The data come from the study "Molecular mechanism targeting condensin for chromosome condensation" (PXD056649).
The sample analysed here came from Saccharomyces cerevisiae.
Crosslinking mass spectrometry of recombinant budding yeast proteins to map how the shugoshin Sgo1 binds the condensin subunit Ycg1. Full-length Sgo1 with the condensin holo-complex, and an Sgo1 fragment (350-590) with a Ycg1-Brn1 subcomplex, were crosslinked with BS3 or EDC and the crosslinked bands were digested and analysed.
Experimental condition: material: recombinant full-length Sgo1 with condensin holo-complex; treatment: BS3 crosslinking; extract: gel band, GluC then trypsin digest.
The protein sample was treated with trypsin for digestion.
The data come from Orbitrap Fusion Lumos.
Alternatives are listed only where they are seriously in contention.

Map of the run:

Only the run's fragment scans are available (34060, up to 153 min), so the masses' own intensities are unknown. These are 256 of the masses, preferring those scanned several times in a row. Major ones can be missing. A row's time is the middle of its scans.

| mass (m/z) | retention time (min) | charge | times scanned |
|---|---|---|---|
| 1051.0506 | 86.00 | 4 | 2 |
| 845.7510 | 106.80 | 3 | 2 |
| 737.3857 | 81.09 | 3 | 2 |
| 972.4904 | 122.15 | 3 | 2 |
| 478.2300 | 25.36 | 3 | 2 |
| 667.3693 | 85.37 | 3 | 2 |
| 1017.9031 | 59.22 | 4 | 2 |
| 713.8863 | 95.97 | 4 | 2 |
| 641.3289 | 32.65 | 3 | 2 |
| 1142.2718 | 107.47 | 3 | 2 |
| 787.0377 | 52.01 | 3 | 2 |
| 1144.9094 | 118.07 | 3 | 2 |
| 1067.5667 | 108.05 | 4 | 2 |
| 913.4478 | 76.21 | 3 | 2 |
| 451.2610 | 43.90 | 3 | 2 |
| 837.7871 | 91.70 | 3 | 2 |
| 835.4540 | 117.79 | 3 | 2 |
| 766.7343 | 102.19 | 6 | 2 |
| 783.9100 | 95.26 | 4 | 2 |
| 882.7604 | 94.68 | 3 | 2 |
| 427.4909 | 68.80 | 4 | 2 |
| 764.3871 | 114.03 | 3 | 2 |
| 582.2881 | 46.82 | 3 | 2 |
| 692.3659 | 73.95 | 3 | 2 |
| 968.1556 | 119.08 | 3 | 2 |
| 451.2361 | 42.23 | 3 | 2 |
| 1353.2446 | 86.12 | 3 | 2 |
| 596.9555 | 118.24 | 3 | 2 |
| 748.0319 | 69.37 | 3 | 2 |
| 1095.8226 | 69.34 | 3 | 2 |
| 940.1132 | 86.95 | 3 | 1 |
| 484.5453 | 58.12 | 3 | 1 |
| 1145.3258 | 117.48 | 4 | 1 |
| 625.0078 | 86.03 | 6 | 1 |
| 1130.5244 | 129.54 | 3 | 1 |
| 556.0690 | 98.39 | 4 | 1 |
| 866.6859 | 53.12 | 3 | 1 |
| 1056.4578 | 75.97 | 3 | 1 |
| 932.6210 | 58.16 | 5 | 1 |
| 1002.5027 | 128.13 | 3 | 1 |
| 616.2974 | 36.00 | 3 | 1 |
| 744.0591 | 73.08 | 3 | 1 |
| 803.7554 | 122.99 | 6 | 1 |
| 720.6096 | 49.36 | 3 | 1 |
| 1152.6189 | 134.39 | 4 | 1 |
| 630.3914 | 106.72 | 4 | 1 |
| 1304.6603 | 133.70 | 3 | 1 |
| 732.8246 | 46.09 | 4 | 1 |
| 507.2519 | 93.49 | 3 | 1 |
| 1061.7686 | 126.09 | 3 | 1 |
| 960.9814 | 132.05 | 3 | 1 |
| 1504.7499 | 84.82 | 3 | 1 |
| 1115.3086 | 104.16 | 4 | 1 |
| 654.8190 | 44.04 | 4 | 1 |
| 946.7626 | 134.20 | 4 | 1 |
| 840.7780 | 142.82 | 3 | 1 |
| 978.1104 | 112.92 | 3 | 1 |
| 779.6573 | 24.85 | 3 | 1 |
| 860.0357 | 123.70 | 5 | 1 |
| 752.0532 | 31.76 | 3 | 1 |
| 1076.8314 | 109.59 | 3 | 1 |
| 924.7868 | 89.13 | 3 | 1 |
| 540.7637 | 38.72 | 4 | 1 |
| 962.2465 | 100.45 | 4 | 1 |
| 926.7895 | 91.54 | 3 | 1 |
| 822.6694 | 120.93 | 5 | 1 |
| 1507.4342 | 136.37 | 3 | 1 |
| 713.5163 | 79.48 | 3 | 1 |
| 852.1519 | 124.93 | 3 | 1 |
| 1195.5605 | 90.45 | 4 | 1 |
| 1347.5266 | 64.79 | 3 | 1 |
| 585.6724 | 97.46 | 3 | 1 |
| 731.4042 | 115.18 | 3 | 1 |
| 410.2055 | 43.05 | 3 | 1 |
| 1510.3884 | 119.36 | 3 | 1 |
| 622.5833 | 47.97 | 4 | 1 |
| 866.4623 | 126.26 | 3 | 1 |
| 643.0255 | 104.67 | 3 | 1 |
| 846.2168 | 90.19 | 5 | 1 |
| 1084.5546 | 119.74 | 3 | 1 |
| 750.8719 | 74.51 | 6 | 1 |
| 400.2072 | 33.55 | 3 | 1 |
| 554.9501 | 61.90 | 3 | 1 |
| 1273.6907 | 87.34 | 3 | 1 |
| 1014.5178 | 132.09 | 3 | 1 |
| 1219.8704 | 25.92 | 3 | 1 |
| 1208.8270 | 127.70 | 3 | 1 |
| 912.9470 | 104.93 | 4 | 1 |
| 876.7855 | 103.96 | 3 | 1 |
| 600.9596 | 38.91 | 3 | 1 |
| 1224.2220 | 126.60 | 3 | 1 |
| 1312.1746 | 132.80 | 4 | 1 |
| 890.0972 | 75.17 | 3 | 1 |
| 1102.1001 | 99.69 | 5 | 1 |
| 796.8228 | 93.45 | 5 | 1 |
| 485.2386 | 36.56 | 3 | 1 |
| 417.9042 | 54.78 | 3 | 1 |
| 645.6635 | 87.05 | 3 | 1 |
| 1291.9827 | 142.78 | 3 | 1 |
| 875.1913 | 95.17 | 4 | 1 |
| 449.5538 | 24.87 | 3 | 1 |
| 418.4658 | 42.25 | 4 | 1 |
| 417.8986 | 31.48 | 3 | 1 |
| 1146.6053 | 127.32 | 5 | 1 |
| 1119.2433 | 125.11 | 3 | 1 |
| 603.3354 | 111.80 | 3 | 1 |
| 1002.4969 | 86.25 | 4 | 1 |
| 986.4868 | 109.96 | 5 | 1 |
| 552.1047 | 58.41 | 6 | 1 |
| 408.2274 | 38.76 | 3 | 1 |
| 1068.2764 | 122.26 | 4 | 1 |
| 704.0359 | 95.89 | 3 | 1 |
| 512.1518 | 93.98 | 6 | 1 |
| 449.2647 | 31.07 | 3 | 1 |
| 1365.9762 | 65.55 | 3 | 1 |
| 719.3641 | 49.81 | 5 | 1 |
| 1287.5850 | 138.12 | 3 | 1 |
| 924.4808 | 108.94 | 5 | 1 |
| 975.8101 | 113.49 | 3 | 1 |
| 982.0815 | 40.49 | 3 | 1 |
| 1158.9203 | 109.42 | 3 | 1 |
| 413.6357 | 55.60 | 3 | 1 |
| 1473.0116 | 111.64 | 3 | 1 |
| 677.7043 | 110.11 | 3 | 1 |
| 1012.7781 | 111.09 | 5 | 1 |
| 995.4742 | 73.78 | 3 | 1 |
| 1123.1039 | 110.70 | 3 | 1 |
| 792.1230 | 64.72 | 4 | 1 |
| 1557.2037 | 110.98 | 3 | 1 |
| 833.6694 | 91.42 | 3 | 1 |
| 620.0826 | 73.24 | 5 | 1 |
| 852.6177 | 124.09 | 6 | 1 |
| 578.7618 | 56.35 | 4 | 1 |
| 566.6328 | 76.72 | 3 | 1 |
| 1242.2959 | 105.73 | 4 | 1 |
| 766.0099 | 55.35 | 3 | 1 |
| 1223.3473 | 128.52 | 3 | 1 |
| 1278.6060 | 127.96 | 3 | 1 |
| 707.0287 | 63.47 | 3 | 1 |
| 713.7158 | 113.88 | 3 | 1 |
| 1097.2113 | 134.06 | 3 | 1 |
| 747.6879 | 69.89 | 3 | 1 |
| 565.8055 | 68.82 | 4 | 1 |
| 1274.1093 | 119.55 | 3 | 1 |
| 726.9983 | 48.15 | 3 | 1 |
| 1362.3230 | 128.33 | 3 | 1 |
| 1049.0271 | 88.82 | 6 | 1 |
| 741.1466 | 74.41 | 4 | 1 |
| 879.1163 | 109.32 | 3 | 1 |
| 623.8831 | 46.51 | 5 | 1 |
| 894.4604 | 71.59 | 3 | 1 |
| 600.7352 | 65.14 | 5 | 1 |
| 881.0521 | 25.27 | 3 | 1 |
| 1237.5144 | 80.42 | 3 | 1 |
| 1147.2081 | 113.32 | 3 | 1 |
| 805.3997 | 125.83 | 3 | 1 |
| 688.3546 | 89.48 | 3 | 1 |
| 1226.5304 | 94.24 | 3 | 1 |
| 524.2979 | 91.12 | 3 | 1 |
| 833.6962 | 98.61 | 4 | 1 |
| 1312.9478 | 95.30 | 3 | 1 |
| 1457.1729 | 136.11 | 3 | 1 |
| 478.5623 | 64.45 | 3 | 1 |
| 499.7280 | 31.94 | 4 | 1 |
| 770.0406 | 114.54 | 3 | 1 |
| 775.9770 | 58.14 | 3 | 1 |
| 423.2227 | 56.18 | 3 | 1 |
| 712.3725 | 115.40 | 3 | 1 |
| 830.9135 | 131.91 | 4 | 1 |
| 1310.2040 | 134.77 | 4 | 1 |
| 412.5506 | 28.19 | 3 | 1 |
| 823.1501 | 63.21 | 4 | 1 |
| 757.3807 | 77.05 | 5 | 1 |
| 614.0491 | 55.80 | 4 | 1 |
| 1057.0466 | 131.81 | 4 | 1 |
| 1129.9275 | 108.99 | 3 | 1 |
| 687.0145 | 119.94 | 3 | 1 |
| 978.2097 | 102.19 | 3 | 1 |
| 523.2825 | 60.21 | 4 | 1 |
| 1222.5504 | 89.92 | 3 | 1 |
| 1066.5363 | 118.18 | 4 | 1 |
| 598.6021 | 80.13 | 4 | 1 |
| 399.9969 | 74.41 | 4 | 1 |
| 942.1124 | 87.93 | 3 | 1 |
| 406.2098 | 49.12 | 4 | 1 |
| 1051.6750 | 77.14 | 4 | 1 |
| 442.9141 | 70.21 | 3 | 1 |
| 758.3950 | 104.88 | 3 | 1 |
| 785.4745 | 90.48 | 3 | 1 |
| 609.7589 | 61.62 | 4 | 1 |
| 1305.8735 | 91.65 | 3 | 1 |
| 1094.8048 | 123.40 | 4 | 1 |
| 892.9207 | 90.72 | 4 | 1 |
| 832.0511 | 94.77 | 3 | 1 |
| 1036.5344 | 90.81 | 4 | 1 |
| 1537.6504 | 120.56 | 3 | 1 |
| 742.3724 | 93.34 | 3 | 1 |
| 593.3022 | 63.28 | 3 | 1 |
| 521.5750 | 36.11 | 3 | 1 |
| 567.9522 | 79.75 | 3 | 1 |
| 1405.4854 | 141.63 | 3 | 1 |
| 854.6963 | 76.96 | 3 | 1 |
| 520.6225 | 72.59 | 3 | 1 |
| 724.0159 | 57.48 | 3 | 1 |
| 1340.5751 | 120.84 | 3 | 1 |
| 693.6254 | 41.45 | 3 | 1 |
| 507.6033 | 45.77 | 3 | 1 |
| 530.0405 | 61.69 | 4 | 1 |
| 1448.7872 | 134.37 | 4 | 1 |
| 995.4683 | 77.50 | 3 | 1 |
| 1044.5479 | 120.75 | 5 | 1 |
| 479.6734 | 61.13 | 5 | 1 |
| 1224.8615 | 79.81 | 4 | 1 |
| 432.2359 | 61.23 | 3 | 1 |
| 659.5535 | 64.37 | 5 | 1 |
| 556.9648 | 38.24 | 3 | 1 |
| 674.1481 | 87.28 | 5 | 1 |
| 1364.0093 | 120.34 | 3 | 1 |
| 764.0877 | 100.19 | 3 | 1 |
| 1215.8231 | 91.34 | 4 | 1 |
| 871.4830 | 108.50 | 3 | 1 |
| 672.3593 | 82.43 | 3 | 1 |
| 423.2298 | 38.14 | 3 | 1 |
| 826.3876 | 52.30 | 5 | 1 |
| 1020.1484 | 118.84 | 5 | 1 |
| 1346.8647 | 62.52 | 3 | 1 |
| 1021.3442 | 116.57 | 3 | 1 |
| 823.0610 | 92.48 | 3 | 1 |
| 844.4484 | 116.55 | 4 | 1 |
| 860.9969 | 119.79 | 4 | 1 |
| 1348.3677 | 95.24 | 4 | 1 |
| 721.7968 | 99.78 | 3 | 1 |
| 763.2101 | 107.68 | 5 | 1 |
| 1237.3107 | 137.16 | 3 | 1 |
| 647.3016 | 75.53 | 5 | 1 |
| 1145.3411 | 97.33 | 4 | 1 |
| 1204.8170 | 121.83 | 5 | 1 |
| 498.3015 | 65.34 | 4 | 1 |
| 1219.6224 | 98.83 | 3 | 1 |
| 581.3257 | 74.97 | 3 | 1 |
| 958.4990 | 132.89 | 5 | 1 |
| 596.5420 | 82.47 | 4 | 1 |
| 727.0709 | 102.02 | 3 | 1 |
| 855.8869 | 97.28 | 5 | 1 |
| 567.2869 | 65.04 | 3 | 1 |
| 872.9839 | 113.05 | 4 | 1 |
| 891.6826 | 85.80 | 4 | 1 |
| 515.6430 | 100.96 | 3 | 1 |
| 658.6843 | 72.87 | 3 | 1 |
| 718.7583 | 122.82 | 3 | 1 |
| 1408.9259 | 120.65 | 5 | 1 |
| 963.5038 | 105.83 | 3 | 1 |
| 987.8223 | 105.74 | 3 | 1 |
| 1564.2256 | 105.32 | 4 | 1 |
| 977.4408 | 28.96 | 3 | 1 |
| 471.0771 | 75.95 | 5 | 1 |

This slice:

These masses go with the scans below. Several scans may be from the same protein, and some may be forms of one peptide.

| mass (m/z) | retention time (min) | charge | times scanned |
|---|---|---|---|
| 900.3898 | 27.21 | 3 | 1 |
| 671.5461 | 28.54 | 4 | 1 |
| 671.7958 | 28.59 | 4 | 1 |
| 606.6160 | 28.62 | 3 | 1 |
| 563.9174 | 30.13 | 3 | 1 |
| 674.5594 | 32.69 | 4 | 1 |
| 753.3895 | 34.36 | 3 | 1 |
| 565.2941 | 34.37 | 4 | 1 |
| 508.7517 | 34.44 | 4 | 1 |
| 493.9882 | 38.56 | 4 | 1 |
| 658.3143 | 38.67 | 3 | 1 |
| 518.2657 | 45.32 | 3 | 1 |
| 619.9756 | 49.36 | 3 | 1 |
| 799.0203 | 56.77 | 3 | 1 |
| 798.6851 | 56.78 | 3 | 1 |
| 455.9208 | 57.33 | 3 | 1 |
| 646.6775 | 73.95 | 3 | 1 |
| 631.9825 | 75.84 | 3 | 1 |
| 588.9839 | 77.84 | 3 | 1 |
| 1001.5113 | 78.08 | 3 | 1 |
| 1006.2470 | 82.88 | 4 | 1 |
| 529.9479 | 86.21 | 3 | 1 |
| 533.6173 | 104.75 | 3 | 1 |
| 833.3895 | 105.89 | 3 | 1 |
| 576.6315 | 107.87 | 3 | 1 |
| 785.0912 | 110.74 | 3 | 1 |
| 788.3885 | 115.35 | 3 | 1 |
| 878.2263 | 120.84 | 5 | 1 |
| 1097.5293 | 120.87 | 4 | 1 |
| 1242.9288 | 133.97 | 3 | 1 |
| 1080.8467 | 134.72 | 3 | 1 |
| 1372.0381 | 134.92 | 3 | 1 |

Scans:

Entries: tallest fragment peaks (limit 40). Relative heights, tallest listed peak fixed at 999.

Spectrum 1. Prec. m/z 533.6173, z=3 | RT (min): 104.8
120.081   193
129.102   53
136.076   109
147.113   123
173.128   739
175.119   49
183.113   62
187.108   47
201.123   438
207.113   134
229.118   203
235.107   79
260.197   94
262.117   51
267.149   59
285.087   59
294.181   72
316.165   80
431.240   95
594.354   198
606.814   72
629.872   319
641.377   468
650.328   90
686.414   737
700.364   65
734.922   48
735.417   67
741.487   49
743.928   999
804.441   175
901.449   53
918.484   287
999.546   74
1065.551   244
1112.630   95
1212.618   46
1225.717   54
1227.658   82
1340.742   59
Peptide: SLVSFFNYPLHFK
Certainty: secure, 99%
Lower-ranked matches: none found
Identified fragments:
ion	m/z
immonium F	120.081
y1-H2O+	129.102
immonium Y	136.076
y1+	147.113
a2+	173.128
b2-H2O+	183.113
internal VS	187.108
b2+	201.123
internal SF-CO	207.113
internal SF	235.107
internal FN	262.117
y2+	294.181
y3+	431.240
y9++	606.814
y5+	641.377
y10++	650.328
y6+	804.441
y7-NH3+	901.449
y7+	918.484
y8+	1065.551
y9+	1212.618

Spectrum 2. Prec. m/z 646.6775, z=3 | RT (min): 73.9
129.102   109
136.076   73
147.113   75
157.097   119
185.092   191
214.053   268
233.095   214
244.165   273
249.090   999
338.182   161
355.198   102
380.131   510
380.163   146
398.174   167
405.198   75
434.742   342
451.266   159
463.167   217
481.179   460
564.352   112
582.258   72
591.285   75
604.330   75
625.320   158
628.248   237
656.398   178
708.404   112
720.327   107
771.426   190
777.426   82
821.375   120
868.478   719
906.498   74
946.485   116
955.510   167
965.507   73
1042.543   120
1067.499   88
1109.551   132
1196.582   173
Peptide: LSHIIGSSTSSPDGLLEPK
Certainty: secure, 99%
Lower-ranked matches: none found
Identified fragments:
ion	m/z
y1-H2O+	129.102
y1+	147.113
y2+	244.165
b3+	338.182
y3-H2O+	355.198
y8++	434.742
b4+	451.266
b5+	564.352
internal PDGLLE	625.320
y6+	656.398
b7+	708.404
y7+	771.426
b8-H2O+	777.426
y8+	868.478
y9+	955.510
b10-H2O+	965.507
y10+	1042.543

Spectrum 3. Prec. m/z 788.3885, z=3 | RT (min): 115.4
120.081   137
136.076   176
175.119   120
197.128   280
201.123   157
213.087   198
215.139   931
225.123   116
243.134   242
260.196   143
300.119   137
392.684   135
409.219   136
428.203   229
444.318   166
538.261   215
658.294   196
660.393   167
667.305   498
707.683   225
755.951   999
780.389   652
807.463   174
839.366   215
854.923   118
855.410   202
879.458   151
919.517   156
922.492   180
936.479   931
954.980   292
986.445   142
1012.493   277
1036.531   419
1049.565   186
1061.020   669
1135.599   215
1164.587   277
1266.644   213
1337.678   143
Peptide: ELPDSLFSHAMVNDFTDLAIK
Certainty: secure, 99%
Lower-ranked matches: none found
Identified fragments:
ion	m/z
immonium F	120.081
internal SL	201.123
internal PD	213.087
a2+	215.139
b2-H2O+	225.123
b2+	243.134
y2+	260.196
internal PDS	300.119
y4+	444.318
y6+	660.393
y19+++	707.683
y7+	807.463
y15++	854.923
y8+	922.492
y17++	954.980
y18++	1012.493
y9+	1036.531
y19++	1061.020
y10+	1135.599
y11+	1266.644
y12+	1337.678

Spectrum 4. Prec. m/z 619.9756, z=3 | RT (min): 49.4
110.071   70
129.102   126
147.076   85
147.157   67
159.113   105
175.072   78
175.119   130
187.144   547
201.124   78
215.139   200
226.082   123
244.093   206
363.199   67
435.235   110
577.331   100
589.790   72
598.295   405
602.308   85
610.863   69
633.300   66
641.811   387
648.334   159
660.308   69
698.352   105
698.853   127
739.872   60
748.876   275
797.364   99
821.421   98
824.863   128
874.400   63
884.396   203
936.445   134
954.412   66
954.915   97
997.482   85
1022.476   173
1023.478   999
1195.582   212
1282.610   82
Peptide: SSSVTLSPTISHNNNNGK isolated at M+1
Certainty: secure, 99%
Lower-ranked matches: none found
Identified fragments:
ion	m/z
immonium H	110.071
y1-H2O+	129.102
a2+	147.076
b2+	175.072
b3-H2O+	244.093
y11++	598.295
y12-NH3++	633.300
y12++	641.811
y6+	660.308
y13++	698.352
y13++ isotope	698.853
y14-H2O++	739.872
y14++	748.876
y7+	797.364
y8+	884.396
y9+	997.482
y11+	1195.582
y12+	1282.610

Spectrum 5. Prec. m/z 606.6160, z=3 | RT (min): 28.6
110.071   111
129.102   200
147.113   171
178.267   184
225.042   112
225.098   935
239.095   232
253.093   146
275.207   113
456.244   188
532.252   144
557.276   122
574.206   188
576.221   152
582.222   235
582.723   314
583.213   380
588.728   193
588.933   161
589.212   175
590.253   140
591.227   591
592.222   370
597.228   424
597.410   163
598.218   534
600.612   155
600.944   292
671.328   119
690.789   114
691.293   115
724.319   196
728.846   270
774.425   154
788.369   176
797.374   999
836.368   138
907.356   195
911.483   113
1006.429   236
Peptide: SHHDIDSDHAQHYKK
Certainty: secure, 99%
Lower-ranked matches: none found
Identified fragments:
ion	m/z
immonium H	110.071
y1-H2O+	129.102
y1+	147.113
b2+	225.098
b4++	239.095
internal HD	253.093
y2+	275.207
y7++	456.244
y9++	557.276
precursor-H2O+++	600.612
precursor-NH3+++	600.944
y11++	671.328
b12++	690.789
b12++ isotope	691.293
y12++	728.846
y6+	774.425
y13-H2O++	788.369
y13++	797.374
b14++	836.368
b8+	907.356
y7+	911.483

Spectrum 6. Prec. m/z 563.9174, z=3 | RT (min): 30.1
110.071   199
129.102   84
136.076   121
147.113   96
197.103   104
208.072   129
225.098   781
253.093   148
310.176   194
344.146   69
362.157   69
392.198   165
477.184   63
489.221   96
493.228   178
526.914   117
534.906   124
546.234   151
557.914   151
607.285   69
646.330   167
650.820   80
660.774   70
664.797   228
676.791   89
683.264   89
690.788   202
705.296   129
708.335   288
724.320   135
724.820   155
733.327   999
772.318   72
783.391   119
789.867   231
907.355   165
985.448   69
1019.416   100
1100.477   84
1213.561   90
Relative to scan 5, the neutral mass is about 128.10 Da lighter. The peaks in common include scan 5's b2+, b8+, b12++ and y1+. Shifted by that mass, divided by the ion's charge: scan 5's b14++ to 772.318 (b13++ here), y6+ to 646.330 (y5+ here), y7+ to 783.391 (y6+ here), y7++ to 392.198 (y6++ here), y9++ to 493.228 (y8++ here).
Peptide: SHHDIDSDHAQHYK
Certainty: secure, 99%
Lower-ranked matches: none found
Identified fragments:
ion	m/z
immonium H	110.071
y1-H2O+	129.102
immonium Y	136.076
y1+	147.113
a2+	197.103
b2+	225.098
internal HD	253.093
y2+	310.176
b3-H2O+	344.146
b3+	362.157
y6++	392.198
b4+	477.184
y12+++	489.221
y8++	493.228
y13+++	534.906
precursor-H2O+++	557.914
y10++	607.285
y5+	646.330
y11++	664.797
b12++	690.788
b6+	705.296
y12-H2O++	724.320
y12-NH3++	724.820
y12++	733.327
b13++	772.318
y6+	783.391
b8+	907.355
y8+	985.448
y9+	1100.477
y10+	1213.561

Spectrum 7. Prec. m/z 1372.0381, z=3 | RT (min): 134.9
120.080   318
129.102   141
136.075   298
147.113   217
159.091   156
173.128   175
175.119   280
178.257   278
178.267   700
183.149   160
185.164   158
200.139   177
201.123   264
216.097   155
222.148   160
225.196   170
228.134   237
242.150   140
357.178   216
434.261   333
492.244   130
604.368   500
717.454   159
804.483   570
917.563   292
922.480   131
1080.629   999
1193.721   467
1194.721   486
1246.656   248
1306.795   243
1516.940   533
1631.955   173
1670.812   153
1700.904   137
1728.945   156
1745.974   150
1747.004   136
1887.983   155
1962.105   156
Peptide: WSVLNDLFLSDFYSMYGISQNDPLLIYLSLGISSLK isolated at M+2
Certainty: uncertain, 55%
Lower-ranked matches: WSVLNDLFLSDFYSMYGISQN(deam)DPLLIYLSLGISSLK isolated at M+1, outside chance, 30%
Deamidation and a 13C precursor both add about 1 Da.
Identified fragments for the first candidate:
ion	m/z
immonium F	120.080
y1-H2O+	129.102
immonium Y	136.075
y1+	147.113
immonium W	159.091
internal LS-CO	173.128
internal LN-CO	200.139
internal LS	201.123
internal SQ	216.097
internal LN	228.134
y4+	434.261
y6+	604.368
y7+	717.454
y8+	804.483
y9+	917.563
y10+	1080.629
y11+	1193.721
y11+ isotope	1194.721
y12+	1306.795
y14+	1516.940
y15+	1631.955
y16-NH3+	1728.945
y16+	1745.974

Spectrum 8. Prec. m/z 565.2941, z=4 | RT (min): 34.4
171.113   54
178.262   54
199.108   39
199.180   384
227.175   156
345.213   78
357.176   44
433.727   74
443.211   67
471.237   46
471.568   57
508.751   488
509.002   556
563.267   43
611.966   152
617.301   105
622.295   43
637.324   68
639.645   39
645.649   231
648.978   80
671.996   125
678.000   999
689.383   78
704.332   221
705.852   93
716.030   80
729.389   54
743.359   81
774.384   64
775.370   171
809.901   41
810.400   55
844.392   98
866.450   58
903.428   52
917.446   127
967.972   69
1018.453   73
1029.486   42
Peptide: ILPTSQAHHAAQHHQQQPTK
Certainty: secure, 99%
Lower-ranked matches: none found
Identified fragments:
ion	m/z
internal PT-CO	171.113
internal PT	199.108
a2+	199.180
b2+	227.175
y3+	345.213
y7++	433.727
y18++++	508.751
y18++++ isotope	509.002
y16+++	611.966
internal PTSQAH	622.295
y11++	637.324
y17+++	645.649
y18+++	678.000
y12++	705.852
y6+	729.389
y13++	774.384
y14++	809.901
y14++ isotope	810.400
y7+	866.450
y16++	917.446
y17++	967.972

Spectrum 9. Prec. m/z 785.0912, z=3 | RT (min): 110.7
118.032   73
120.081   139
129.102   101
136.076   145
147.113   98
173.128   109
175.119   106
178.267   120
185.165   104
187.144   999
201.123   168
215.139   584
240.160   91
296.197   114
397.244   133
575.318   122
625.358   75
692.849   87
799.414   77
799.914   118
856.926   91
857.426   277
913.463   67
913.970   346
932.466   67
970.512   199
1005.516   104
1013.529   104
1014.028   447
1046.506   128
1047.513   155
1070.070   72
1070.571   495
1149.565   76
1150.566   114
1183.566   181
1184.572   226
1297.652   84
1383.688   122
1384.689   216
Peptide: TIISLLDTISLHNDEISNNLK
Certainty: secure, 99%
Lower-ranked matches: none found
Identified fragments:
ion	m/z
y1-H2O+	129.102
y1+	147.113
a2+	187.144
b2+	215.139
b4-H2O+	397.244
y5+	575.318
y14++	799.414
y14++ isotope	799.914
y15++	856.926
y16++	913.463
y8+	932.466
y18++	1013.529
y9+	1046.506
y9+ isotope	1047.513
y19++	1070.070
y10+	1183.566
y10+ isotope	1184.572
y12+	1383.688

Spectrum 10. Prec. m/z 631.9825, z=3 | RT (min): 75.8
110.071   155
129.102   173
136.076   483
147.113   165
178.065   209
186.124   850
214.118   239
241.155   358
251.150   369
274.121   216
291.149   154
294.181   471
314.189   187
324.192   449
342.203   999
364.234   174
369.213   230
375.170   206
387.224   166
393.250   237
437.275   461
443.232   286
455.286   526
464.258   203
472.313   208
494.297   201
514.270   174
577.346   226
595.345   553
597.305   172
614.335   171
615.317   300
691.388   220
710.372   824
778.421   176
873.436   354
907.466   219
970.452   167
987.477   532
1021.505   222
Peptide: NVIHLNSENYDTTVFK
Certainty: secure, 99%
Lower-ranked matches: none found
Identified fragments:
ion	m/z
immonium H	110.071
y1-H2O+	129.102
immonium Y	136.076
y1+	147.113
a2+	186.124
b2+	214.118
internal IH	251.150
y2+	294.181
internal IHL	364.234
y3+	393.250
b4+	464.258
y4+	494.297
b5+	577.346
y5+	595.345
b6+	691.388
y6+	710.372
b7+	778.421
y7+	873.436
b8+	907.466
y8-NH3+	970.452
y8+	987.477
b9+	1021.505

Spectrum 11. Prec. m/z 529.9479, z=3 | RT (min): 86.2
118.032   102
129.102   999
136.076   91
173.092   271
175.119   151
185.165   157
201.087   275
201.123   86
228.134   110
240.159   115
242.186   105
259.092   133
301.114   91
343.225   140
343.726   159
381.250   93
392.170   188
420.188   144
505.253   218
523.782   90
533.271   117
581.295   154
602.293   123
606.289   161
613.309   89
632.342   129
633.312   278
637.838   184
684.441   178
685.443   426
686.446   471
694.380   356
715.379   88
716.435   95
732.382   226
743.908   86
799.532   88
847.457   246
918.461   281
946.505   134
Peptide: AELLDKWVQIGC(cam)R
Certainty: secure, 99%
Lower-ranked matches: none found
Identified fragments:
ion	m/z
a2+	173.092
y1+	175.119
b2+	201.087
y3+	392.170
y4+	505.253
y8++	523.782
y9++	581.295
y5+	633.312
y10++	637.838
y11++	694.380
y6+	732.382
y7+	918.461

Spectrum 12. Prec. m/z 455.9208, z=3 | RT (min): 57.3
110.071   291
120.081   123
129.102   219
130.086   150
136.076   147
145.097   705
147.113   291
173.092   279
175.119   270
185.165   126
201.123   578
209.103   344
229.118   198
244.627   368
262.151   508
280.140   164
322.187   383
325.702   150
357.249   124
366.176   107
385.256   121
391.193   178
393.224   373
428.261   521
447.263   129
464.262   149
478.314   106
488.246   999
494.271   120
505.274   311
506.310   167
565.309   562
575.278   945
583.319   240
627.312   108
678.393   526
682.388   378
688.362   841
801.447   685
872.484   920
Peptide: TAIAHAIISPESR
Certainty: secure, 99%
Lower-ranked matches: none found
Identified fragments:
ion	m/z
immonium H	110.071
a2+	145.097
b2+	173.092
y1+	175.119
internal IS	201.123
internal AH	209.103
y4++	244.627
y2+	262.151
internal AHA	280.140
internal IAH	322.187
y3+	391.193
internal AIAH	393.224
y4+	488.246
b5+	494.271
y9++	505.274
b6+	565.309
y5+	575.278
b7+	678.393
y6+	688.362
y7+	801.447
y8+	872.484

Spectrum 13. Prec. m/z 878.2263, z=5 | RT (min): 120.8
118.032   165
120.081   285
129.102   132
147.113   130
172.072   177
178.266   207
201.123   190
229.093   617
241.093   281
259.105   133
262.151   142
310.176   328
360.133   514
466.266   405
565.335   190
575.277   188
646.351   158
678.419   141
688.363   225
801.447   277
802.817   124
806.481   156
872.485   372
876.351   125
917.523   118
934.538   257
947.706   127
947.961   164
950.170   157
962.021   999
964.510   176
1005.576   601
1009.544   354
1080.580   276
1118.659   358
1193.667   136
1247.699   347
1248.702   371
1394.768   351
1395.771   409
Peptide: NGSLDLFDSEEDESPHAIC(cam)PHIPAFIETAIAHAIISPESR isolated at M+1
Certainty: probable, 90%
Lower-ranked matches: none found
Identified fragments:
ion	m/z
immonium F	120.081
b2+	172.072
internal SL	201.123
b3-H2O+	241.093
b3+	259.105
y2+	262.151
y5+	575.277
y6+	688.363
y7+	801.447
y8+	872.485
y26+++	950.170
y18++	962.021
y9+	1009.544
y10+	1080.580
y11+	1193.667

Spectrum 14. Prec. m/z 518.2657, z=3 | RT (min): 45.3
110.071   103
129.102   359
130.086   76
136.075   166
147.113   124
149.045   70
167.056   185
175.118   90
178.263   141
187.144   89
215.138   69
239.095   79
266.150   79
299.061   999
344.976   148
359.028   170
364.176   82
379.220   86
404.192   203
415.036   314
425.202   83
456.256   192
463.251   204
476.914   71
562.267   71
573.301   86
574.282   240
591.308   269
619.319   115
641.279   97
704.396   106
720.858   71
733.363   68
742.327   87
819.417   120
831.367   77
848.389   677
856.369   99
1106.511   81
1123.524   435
Peptide: ITSKPAVNTTDYDK
Certainty: secure, 99%
Lower-ranked matches: none found
Identified fragments:
ion	m/z
y1-H2O+	129.102
y1-NH3+	130.086
immonium Y	136.075
y1+	147.113
a2+	187.144
b2+	215.138
y3+	425.202
y10++	562.267
y5+	641.279
y6+	742.327
y7+	856.369
y10+	1123.524

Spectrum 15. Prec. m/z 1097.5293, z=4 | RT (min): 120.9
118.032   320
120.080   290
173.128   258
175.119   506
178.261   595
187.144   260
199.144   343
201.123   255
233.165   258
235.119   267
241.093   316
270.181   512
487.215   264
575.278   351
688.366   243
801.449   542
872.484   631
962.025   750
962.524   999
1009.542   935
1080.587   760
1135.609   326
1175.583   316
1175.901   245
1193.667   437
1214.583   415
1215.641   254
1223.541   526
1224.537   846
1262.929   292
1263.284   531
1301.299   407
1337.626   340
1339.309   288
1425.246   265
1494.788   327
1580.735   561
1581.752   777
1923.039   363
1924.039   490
Peptide: NGSLDLFDSEEDESPHAIC(cam)PHIPAFIETAIAHAIISPESR isolated at M+1
Certainty: probable, 90%
Lower-ranked matches: none found
Identified fragments:
ion	m/z
immonium F	120.080
internal SL-CO	173.128
y1+	175.119
internal SL	201.123
internal PH	235.119
b3-H2O+	241.093
b5+	487.215
y5+	575.278
y6+	688.366
y7+	801.449
y8+	872.484
y18++	962.025
y18++ isotope	962.524
y9+	1009.542
y10+	1080.587
y21++	1135.609
y32+++	1175.583
y11+	1193.667
y22++	1215.641
b22-H2O++	1223.541
y34+++	1262.929
y14+	1494.788
y18+	1923.039
y18+ isotope	1924.039

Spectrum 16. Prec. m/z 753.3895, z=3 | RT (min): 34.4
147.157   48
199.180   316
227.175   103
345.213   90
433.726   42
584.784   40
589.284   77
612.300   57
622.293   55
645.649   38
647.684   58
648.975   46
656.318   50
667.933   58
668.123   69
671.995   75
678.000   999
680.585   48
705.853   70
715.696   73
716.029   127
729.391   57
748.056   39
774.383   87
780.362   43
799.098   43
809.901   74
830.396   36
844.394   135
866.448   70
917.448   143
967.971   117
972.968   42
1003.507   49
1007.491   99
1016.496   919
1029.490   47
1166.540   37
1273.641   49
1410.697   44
Same neutral mass as scan 8, at another charge and at about the same time. Recurring here: scan 8's y7++, y12++, y13++, y14++, y16++, y17++, y17+++ and y18+++.
Peptide: ILPTSQAHHAAQHHQQQPTK
Certainty: secure, 99%
Lower-ranked matches: none found
Identified fragments:
ion	m/z
a2+	199.180
b2+	227.175
y3+	345.213
y7++	433.726
internal PTSQAH	622.293
y17+++	645.649
y18+++	678.000
y12++	705.853
y19+++	715.696
y19+++ isotope	716.029
y6+	729.391
y13++	774.383
y14++	809.901
y7+	866.448
y16++	917.448
y17++	967.971
y8+	1003.507
y18-H2O++	1007.491
y18++	1016.496
y11+	1273.641
y12+	1410.697

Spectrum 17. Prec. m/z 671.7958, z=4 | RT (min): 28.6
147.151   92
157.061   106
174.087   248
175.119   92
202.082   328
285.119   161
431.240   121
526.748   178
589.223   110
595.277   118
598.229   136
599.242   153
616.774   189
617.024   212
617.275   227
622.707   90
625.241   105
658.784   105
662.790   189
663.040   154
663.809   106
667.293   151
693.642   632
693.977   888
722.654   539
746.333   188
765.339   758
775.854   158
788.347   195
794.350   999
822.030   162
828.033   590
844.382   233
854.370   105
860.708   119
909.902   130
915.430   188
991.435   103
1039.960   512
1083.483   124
Peptide: NSTSGASPYMHSHHHHGQGHSHHR isolated at M+1
Certainty: secure, 99%
Lower-ranked matches: none found
Identified fragments:
ion	m/z
a2+	174.087
y1+	175.119
b2+	202.082
b3-H2O+	285.119
y9++	526.748
y10++	595.277
y11++	663.809
precursor-NH3++++	667.293
y17+++	693.642
y17+++ isotope	693.977
y18+++	722.654
y19+++	746.333
y20+++	765.339
y13++	775.854
y21+++	794.350
y22+++	828.033
y14++	844.382
y15++	909.902
y8+	915.430
y16++	991.435
y17++	1039.960
y18++	1083.483

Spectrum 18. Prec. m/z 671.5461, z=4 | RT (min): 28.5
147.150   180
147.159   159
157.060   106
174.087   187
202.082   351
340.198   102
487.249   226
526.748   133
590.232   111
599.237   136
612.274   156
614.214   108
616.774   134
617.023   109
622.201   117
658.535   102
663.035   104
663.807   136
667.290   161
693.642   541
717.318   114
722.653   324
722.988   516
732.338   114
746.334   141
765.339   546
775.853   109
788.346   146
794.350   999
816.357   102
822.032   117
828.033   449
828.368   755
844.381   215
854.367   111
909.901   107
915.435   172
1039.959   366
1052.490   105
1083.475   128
Peptide: NSTSGASPYMHSHHHHGQGHSHHR
Certainty: secure, 99%
Lower-ranked matches: none found
Identified fragments:
ion	m/z
a2+	174.087
b2+	202.082
y9++	526.748
y11++	663.807
precursor-NH3++++	667.290
y17+++	693.642
y18+++	722.653
y18+++ isotope	722.988
y12++	732.338
y19+++	746.334
y20+++	765.339
y13++	775.853
y21+++	794.350
y22+++	828.033
y22+++ isotope	828.368
y14++	844.381
y15++	909.901
y8+	915.435
y17++	1039.959
y9+	1052.490
y18++	1083.475

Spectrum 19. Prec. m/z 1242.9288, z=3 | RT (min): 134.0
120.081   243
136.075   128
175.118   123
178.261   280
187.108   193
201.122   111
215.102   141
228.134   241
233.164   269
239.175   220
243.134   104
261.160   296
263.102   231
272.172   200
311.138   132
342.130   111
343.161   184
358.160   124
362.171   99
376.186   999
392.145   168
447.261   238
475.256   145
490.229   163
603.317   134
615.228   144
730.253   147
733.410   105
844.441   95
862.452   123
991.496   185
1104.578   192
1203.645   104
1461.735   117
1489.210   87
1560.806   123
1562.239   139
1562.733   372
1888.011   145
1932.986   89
Peptide: IFDVQPEDASDDFTTIEEIVEEVLEETKEKVE isolated at M+1
Certainty: probable, 90%
Lower-ranked matches: none found
Identified fragments:
ion	m/z
immonium F	120.081
internal DV-CO	187.108
internal DV	215.102
internal VQ	228.134
a2+	233.164
internal IE	243.134
b2+	261.160
internal FD	263.102
internal PED	342.130
internal DVQ	343.161
internal VEE	358.160
internal FDV	362.171
b3+	376.186
a4+	447.261
b4+	475.256
internal FDVQ	490.229
b5+	603.317
internal PEDASD	615.228
y6+	733.410
y7-H2O+	844.441
y7+	862.452
y8+	991.496
y9+	1104.578
y10+	1203.645
y12+	1461.735
y13+	1560.806
y27++	1562.239
y27++ isotope	1562.733

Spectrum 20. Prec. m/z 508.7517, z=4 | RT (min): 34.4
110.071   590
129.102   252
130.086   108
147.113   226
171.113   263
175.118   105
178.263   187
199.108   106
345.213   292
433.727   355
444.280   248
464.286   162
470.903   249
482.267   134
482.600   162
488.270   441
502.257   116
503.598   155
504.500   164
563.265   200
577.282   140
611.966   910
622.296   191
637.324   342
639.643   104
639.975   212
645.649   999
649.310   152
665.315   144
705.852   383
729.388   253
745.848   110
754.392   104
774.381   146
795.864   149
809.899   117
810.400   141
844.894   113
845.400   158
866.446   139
Against scan 16, this peptide measures about 226.17 Da lighter. The peaks in common include scan 16's y3+, y6+, y7+, y7++, y12++, y13++, y14++ and y17+++.
Peptide: PTSQAHHAAQHHQQQPTK
Certainty: secure, 99%
Lower-ranked matches: none found
Identified fragments:
ion	m/z
immonium H	110.071
y1-H2O+	129.102
y1-NH3+	130.086
y1+	147.113
a2+	171.113
b2+	199.108
y3+	345.213
y7++	433.727
y12+++	470.903
y8++	502.257
precursor-NH3++++	504.500
b15+++	563.265
y16+++	611.966
b6+	622.296
y11++	637.324
y17+++	645.649
y12++	705.852
y6+	729.388
y13++	774.381
y14++	809.899
y14++ isotope	810.400
y7+	866.446

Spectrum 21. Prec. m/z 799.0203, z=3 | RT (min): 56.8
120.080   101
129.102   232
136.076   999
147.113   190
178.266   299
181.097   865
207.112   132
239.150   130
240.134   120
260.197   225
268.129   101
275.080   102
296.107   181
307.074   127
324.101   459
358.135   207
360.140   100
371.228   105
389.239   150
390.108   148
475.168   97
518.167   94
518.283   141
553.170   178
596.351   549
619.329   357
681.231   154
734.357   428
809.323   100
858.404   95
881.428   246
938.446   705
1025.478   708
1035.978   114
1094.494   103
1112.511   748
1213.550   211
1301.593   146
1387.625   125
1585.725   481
Peptide: YC(cam)NDQKPTSSTSSGFDTEEIK isolated at M+1
Certainty: secure, 99%
Lower-ranked matches: none found
Identified fragments:
ion	m/z
immonium F	120.080
y1-H2O+	129.102
immonium Y	136.076
y1+	147.113
y2+	260.197
internal C(cam)N	275.080
a2+	296.107
b2+	324.101
internal NDQ	358.135
internal TEE	360.140
y3-H2O+	371.228
y3+	389.239
internal C(cam)ND	390.108
internal DTEE	475.168
internal C(cam)NDQ	518.167
y4+	518.283
b4+	553.170
y5+	619.329
b5+	681.231
y6+	734.357
b6+	809.323
y7+	881.428
y8+	938.446
y9+	1025.478
y19++	1035.978
y10-H2O+	1094.494
y10+	1112.511
y11+	1213.550
y13+	1387.625
y15+	1585.725

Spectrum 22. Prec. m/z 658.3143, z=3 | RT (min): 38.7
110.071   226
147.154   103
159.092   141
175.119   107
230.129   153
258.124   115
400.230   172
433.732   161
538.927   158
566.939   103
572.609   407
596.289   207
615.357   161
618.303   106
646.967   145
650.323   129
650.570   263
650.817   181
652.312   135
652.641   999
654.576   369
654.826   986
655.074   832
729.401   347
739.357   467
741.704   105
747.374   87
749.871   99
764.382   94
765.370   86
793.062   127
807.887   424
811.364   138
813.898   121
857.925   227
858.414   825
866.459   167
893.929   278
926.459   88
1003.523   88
Peptide: WATHGRPEQVNC(cam)HPQR
Certainty: probable, 90%
Lower-ranked matches: none found
Identified fragments:
ion	m/z
immonium H	110.071
immonium W	159.092
y1+	175.119
a2+	230.129
b2+	258.124
y3+	400.230
y13+++	538.927
y14+++	572.609
y15+++	596.289
precursor-H2O+++	652.312
precursor-NH3+++	652.641
y12++	739.357
y13++	807.887
y6+	811.364
y14++	858.414
y15++	893.929

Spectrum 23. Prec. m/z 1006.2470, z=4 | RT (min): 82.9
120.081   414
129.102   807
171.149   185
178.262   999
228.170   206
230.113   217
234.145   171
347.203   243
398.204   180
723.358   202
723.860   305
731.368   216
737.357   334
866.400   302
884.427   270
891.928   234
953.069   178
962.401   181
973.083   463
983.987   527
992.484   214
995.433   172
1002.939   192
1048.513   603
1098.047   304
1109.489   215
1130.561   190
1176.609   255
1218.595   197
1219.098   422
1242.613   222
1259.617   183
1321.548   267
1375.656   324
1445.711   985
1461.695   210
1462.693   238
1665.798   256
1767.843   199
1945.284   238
Peptide: none found

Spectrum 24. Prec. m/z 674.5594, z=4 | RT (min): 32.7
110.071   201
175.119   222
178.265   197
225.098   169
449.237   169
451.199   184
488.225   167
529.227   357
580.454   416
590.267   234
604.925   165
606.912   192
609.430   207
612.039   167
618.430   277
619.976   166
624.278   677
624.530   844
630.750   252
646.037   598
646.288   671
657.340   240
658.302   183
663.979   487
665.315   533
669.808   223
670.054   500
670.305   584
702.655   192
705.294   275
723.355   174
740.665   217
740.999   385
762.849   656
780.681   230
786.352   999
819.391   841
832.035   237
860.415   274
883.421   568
Peptide: ISHHDDSHQINHRPVTSC(cam)THC(cam)R isolated at M+1
Certainty: probable, 90%
Lower-ranked matches: none found
Identified fragments:
ion	m/z
immonium H	110.071
y1+	175.119
internal SH	225.098
b9++	529.227
b5+	590.267
y20++++	624.278
y20++++ isotope	624.530
y21++++	646.037
internal PVTSC(cam)T	646.288
y16+++	663.979
precursor-H2O++++	669.808
precursor-NH3++++	670.054
precursor-NH3++++ isotope	670.305
b6+	705.294
y18+++	740.665
y18+++ isotope	740.999
y12++	762.849
y19+++	786.352
y13++	819.391
y20+++	832.035
y14++	883.421

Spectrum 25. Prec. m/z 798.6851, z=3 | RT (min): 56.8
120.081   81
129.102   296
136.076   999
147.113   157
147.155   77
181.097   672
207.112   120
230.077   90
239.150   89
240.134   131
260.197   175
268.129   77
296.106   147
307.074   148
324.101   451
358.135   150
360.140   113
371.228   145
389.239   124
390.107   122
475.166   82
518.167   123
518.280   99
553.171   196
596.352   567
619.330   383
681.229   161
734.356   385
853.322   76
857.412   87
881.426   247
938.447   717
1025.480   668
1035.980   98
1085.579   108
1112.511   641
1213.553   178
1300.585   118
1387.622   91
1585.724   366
Peptide: YC(cam)NDQKPTSSTSSGFDTEEIK
Certainty: secure, 99%
Lower-ranked matches: none found
Identified fragments:
ion	m/z
immonium F	120.081
y1-H2O+	129.102
immonium Y	136.076
y1+	147.113
internal ND	230.077
y2+	260.197
a2+	296.106
b2+	324.101
internal NDQ	358.135
internal TEE	360.140
y3-H2O+	371.228
y3+	389.239
internal C(cam)ND	390.107
internal DTEE	475.166
internal C(cam)NDQ	518.167
y4+	518.280
b4+	553.171
y5+	619.330
b5+	681.229
y6+	734.356
y16++	857.412
y7+	881.426
y8+	938.447
y9+	1025.480
y19++	1035.980
y10+	1112.511
y11+	1213.553
y12+	1300.585
y13+	1387.622
y15+	1585.724

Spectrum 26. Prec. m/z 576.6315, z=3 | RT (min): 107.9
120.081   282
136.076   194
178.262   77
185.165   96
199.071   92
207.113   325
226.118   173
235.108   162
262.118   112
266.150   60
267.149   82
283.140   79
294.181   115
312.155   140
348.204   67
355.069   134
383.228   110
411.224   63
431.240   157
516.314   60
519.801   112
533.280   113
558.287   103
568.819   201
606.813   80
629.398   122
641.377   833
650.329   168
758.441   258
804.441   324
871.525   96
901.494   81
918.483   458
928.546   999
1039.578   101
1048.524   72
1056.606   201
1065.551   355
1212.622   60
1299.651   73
Compared with scan 1, the neutral mass is about 129.04 Da heavier. The peaks in common include scan 1's y3+, y5+, y6+, y7+, y8+, y9+, y9++ and y10++.
Peptide: ESLVSFFNYPLHFK
Certainty: secure, 99%
Lower-ranked matches: none found
Identified fragments:
ion	m/z
immonium F	120.081
immonium Y	136.076
b2-H2O+	199.071
internal SF-CO	207.113
internal SF	235.108
internal FN	262.118
y2+	294.181
b3-H2O+	312.155
internal PLH	348.204
b4-H2O+	411.224
y3+	431.240
y8++	533.280
y9++	606.813
y5+	641.377
y10++	650.329
y6+	804.441
y7+	918.483
y8-NH3+	1048.524
y8+	1065.551
y9+	1212.622
y10+	1299.651

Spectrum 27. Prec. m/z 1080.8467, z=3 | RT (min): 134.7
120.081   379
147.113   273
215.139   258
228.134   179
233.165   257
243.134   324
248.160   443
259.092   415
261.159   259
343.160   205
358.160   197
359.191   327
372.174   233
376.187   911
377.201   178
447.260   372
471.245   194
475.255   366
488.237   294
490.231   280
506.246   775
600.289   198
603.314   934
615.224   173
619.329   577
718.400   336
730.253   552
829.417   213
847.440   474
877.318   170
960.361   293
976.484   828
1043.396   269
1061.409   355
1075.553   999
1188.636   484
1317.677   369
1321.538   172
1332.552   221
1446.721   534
Peptide: IFDVQPEDASDDFTTIEEIVEEVLEETK
Certainty: secure, 99%
Lower-ranked matches: none found
Identified fragments:
ion	m/z
immonium F	120.081
y1+	147.113
internal TI	215.139
internal VQ	228.134
a2+	233.165
internal IE	243.134
y2+	248.160
internal EE	259.092
b2+	261.159
internal DVQ	343.160
internal VEE	358.160
y3-H2O+	359.191
internal IEE	372.174
b3+	376.187
y3+	377.201
a4+	447.260
internal EEIV	471.245
b4+	475.255
y4-H2O+	488.237
internal FDVQ	490.231
y4+	506.246
b5+	603.314
internal PEDASD	615.224
y5+	619.329
y6+	718.400
y7+	847.440
y8+	976.484
y9+	1075.553
y10+	1188.636
y11+	1317.677
b12+	1332.552
y12+	1446.721

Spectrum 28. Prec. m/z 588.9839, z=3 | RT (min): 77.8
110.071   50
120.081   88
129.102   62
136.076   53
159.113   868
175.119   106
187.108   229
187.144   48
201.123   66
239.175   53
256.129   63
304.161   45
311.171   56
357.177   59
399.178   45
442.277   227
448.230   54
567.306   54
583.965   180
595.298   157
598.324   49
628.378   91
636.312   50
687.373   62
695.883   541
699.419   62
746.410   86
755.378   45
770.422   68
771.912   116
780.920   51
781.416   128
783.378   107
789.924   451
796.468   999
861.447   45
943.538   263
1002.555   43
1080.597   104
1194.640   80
Peptide: SVSTPVNHFPASVPGLR
Certainty: secure, 99%
Lower-ranked matches: none found
Identified fragments:
ion	m/z
immonium H	110.071
immonium F	120.081
a2+	159.113
y1+	175.119
b2+	187.108
b3-H2O+	256.129
internal PVN	311.171
b4-H2O+	357.177
internal NHF	399.178
y4+	442.277
internal PVNH	448.230
internal PVNHF	595.298
y6+	628.378
y13-NH3++	687.373
y13++	695.883
y7+	699.419
y14++	746.410
y15-H2O++	780.920
y15-NH3++	781.416
y15++	789.924
y8+	796.468
y9+	943.538
y10+	1080.597
y11+	1194.640

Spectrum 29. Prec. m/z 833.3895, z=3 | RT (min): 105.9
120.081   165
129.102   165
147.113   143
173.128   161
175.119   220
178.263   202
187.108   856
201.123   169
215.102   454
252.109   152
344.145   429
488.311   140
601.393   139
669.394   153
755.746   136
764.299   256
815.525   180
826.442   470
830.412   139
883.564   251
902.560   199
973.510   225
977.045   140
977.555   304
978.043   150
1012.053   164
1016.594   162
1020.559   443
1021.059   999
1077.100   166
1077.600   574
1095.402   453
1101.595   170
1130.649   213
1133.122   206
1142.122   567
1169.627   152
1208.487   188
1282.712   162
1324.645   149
Peptide: NHYSDFTDDLC(cam)NNSTLLDIIK
Certainty: secure, 99%
Lower-ranked matches: none found
Identified fragments:
ion	m/z
immonium F	120.081
y1-H2O+	129.102
y1+	147.113
b2+	252.109
internal DDL	344.145
y4+	488.311
y5+	601.393
b6+	764.299
y7+	815.525
y8+	902.560
y9+	1016.594
b9+	1095.402
y10+	1130.649
b10+	1208.487

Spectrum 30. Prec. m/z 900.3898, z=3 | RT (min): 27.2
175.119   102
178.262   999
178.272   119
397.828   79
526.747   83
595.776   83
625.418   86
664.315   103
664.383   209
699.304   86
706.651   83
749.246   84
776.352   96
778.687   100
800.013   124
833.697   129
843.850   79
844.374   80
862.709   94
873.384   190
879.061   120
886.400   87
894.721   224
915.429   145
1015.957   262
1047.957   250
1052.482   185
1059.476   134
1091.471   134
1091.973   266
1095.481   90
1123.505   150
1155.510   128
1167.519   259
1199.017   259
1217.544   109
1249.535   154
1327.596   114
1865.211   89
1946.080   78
Compared with scan 18, this peptide measures about 15.99 Da heavier. Recurring here: scan 18's y8+, y9+, y9++ and y14++. Shifted by that mass, divided by the ion's charge: that scan's y17++ to 1047.957, y18++ to 1091.471.
Peptide: NSTSGASPYM(ox)HSHHHHGQGHSHHR
Certainty: probable, 90%
Lower-ranked matches: none found
Identified fragments:
ion	m/z
y1+	175.119
y9++	526.747
y14++	844.374
precursor-NH3+++	894.721
y8+	915.429
y17-CH4SO++	1015.957
y17++	1047.957
y9+	1052.482
y18-CH4SO++	1059.476
y18++	1091.471
y18++ isotope	1091.973
y20-CH4SO++	1123.505
y20++	1155.510
y21++	1199.017
y22-CH4SO++	1217.544
y22++	1249.535

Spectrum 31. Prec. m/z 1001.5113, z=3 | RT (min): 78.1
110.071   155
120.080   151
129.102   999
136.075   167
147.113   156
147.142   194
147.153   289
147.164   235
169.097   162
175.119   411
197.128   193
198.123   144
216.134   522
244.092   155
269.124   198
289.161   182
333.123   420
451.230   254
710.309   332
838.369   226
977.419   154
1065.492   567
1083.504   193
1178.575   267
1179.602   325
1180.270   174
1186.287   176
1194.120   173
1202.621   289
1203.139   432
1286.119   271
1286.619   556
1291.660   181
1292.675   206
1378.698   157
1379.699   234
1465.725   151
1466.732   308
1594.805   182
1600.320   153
Peptide: ITSKPAVNTTDYDKSSLINLQSGDFER isolated at M+3
Certainty: favoured, 75%
Lower-ranked matches: ITSKPAVN(deam)TTDYDKSSLINLQSGDFER isolated at M+2, outside chance, 10%
Deamidation and a 13C precursor both add about 1 Da.
Identified fragments for the first candidate:
ion	m/z
immonium F	120.080
immonium Y	136.075
y1+	175.119
b2-H2O+	197.128
y3+	451.230
y6+	710.309
y7+	838.369
y9+	1065.492
y10+	1178.575
b12+	1291.660
b12+ isotope	1292.675
y12+	1378.698
y12+ isotope	1379.699
y13+	1465.725
y13+ isotope	1466.732

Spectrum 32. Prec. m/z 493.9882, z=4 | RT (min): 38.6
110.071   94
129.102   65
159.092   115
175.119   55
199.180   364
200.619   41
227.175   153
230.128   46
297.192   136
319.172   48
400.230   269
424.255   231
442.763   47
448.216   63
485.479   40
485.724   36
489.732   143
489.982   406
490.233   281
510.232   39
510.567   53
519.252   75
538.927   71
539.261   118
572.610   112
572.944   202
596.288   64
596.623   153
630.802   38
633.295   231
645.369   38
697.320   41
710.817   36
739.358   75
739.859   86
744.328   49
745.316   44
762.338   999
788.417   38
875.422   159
Same neutral mass as scan 22, at another charge and at about the same time. Shared peaks include that scan's y1+, y3+, y12++, y13+++, y14+++ and y15+++.
Peptide: WATHGRPEQVNC(cam)HPQR
Certainty: probable, 90%
Lower-ranked matches: none found
Identified fragments:
ion	m/z
immonium H	110.071
immonium W	159.092
y1+	175.119
y3++	200.619
a2+	230.128
y3+	400.230
precursor-NH3++++	489.732
y13+++	538.927
y13+++ isotope	539.261
y14+++	572.610
y14+++ isotope	572.944
y15+++	596.288
y5+	697.320
y12++	739.358
y12++ isotope	739.859

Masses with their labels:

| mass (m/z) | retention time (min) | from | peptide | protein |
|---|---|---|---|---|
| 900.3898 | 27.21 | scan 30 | NSTSGASPYM(ox)HSHHHHGQGHSHHR | BEM2 |
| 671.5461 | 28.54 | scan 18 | NSTSGASPYMHSHHHHGQGHSHHR | BEM2 |
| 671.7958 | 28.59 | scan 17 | NSTSGASPYMHSHHHHGQGHSHHR isolated at M+1 | BEM2 |
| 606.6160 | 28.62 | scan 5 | SHHDIDSDHAQHYKK | SEC23 |
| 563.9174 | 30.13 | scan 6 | SHHDIDSDHAQHYK | SEC23 |
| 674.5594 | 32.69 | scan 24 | ISHHDDSHQINHRPVTSC(cam)THC(cam)R isolated at M+1 | SEF1 |
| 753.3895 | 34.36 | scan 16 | ILPTSQAHHAAQHHQQQPTK | MSN4 |
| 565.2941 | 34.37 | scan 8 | ILPTSQAHHAAQHHQQQPTK | MSN4 |
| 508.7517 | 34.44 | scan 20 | PTSQAHHAAQHHQQQPTK | MSN4 |
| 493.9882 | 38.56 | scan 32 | WATHGRPEQVNC(cam)HPQR | GFA1 |
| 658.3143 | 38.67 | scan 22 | WATHGRPEQVNC(cam)HPQR | GFA1 |
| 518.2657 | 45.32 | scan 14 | ITSKPAVNTTDYDK | FYV10 |
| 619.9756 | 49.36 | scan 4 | SSSVTLSPTISHNNNNGK isolated at M+1 | MSN4 |
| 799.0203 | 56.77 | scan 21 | YC(cam)NDQKPTSSTSSGFDTEEIK isolated at M+1 | FYV10 |
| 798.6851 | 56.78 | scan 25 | YC(cam)NDQKPTSSTSSGFDTEEIK | FYV10 |
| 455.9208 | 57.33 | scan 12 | TAIAHAIISPESR | BEM2 |
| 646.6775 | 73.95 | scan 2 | LSHIIGSSTSSPDGLLEPK | SEF1 |
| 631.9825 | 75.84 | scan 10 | NVIHLNSENYDTTVFK | BEM2 |
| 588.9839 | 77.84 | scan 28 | SVSTPVNHFPASVPGLR | SEF1 |
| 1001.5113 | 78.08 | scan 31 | ITSKPAVNTTDYDKSSLINLQSGDFER isolated at M+3 (uncertain) | FYV10 |
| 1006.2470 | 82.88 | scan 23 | unlabelled | - |
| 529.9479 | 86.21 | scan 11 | AELLDKWVQIGC(cam)R | BEM2 |
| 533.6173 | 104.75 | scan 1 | SLVSFFNYPLHFK | BEM2 |
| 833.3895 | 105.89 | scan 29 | NHYSDFTDDLC(cam)NNSTLLDIIK | BEM2 |
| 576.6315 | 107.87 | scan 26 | ESLVSFFNYPLHFK | BEM2 |
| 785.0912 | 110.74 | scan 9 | TIISLLDTISLHNDEISNNLK | BEM2 |
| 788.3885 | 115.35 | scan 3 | ELPDSLFSHAMVNDFTDLAIK | BEM2 |
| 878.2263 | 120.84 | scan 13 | NGSLDLFDSEEDESPHAIC(cam)PHIPAFIETAIAHAIISPESR isolated at M+1 | BEM2 |
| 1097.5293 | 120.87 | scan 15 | NGSLDLFDSEEDESPHAIC(cam)PHIPAFIETAIAHAIISPESR isolated at M+1 | BEM2 |
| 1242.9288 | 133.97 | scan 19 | IFDVQPEDASDDFTTIEEIVEEVLEETKEKVE isolated at M+1 | PRT1 |
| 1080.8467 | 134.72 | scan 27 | IFDVQPEDASDDFTTIEEIVEEVLEETK | PRT1 |
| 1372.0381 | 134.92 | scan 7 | WSVLNDLFLSDFYSMYGISQNDPLLIYLSLGISSLK isolated at M+2 (uncertain) | FYV10 |

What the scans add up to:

- Scans 1, 3, 9, 10, 11, 12, 13, 15, 17, 18, 26, 29 and 30: 10 peptides of GTPase-activating protein BEM2/IPL2 (BEM2, P39960). These scans cover residues 48-71, 214-229, 529-549, 672-684, 1249-1269, 1414-1427, 1520-1559 and 2051-2071 of its 2167 residues.
- Scans 2, 24 and 28: 3 peptides of Putative transcription factor SEF1 (SEF1, P34228). These scans cover residues 40-61, 573-591 and 968-984 of its 1148 residues.
- Scans 4, 8, 16 and 20: 3 peptides of Zinc finger protein MSN4 (MSN4, P33749). These scans cover residues 499-518 and 531-548 of its 630 residues.
- Scans 5 and 6: 2 peptides of Protein transport protein SEC23 (SEC23, P15303). These scans cover residues 310-324 of its 768 residues.
- Scans 7, 14, 21, 25 and 31: 4 peptides of GID complex subunit 9 (FYV10, P40492). These scans cover residues 277-297, 320-346 and 356-391 of its 516 residues.
- Scans 19 and 27: 2 peptides of Eukaryotic translation initiation factor 3 subunit B (PRT1, P06103). These scans cover residues 732-763 of its 763 residues.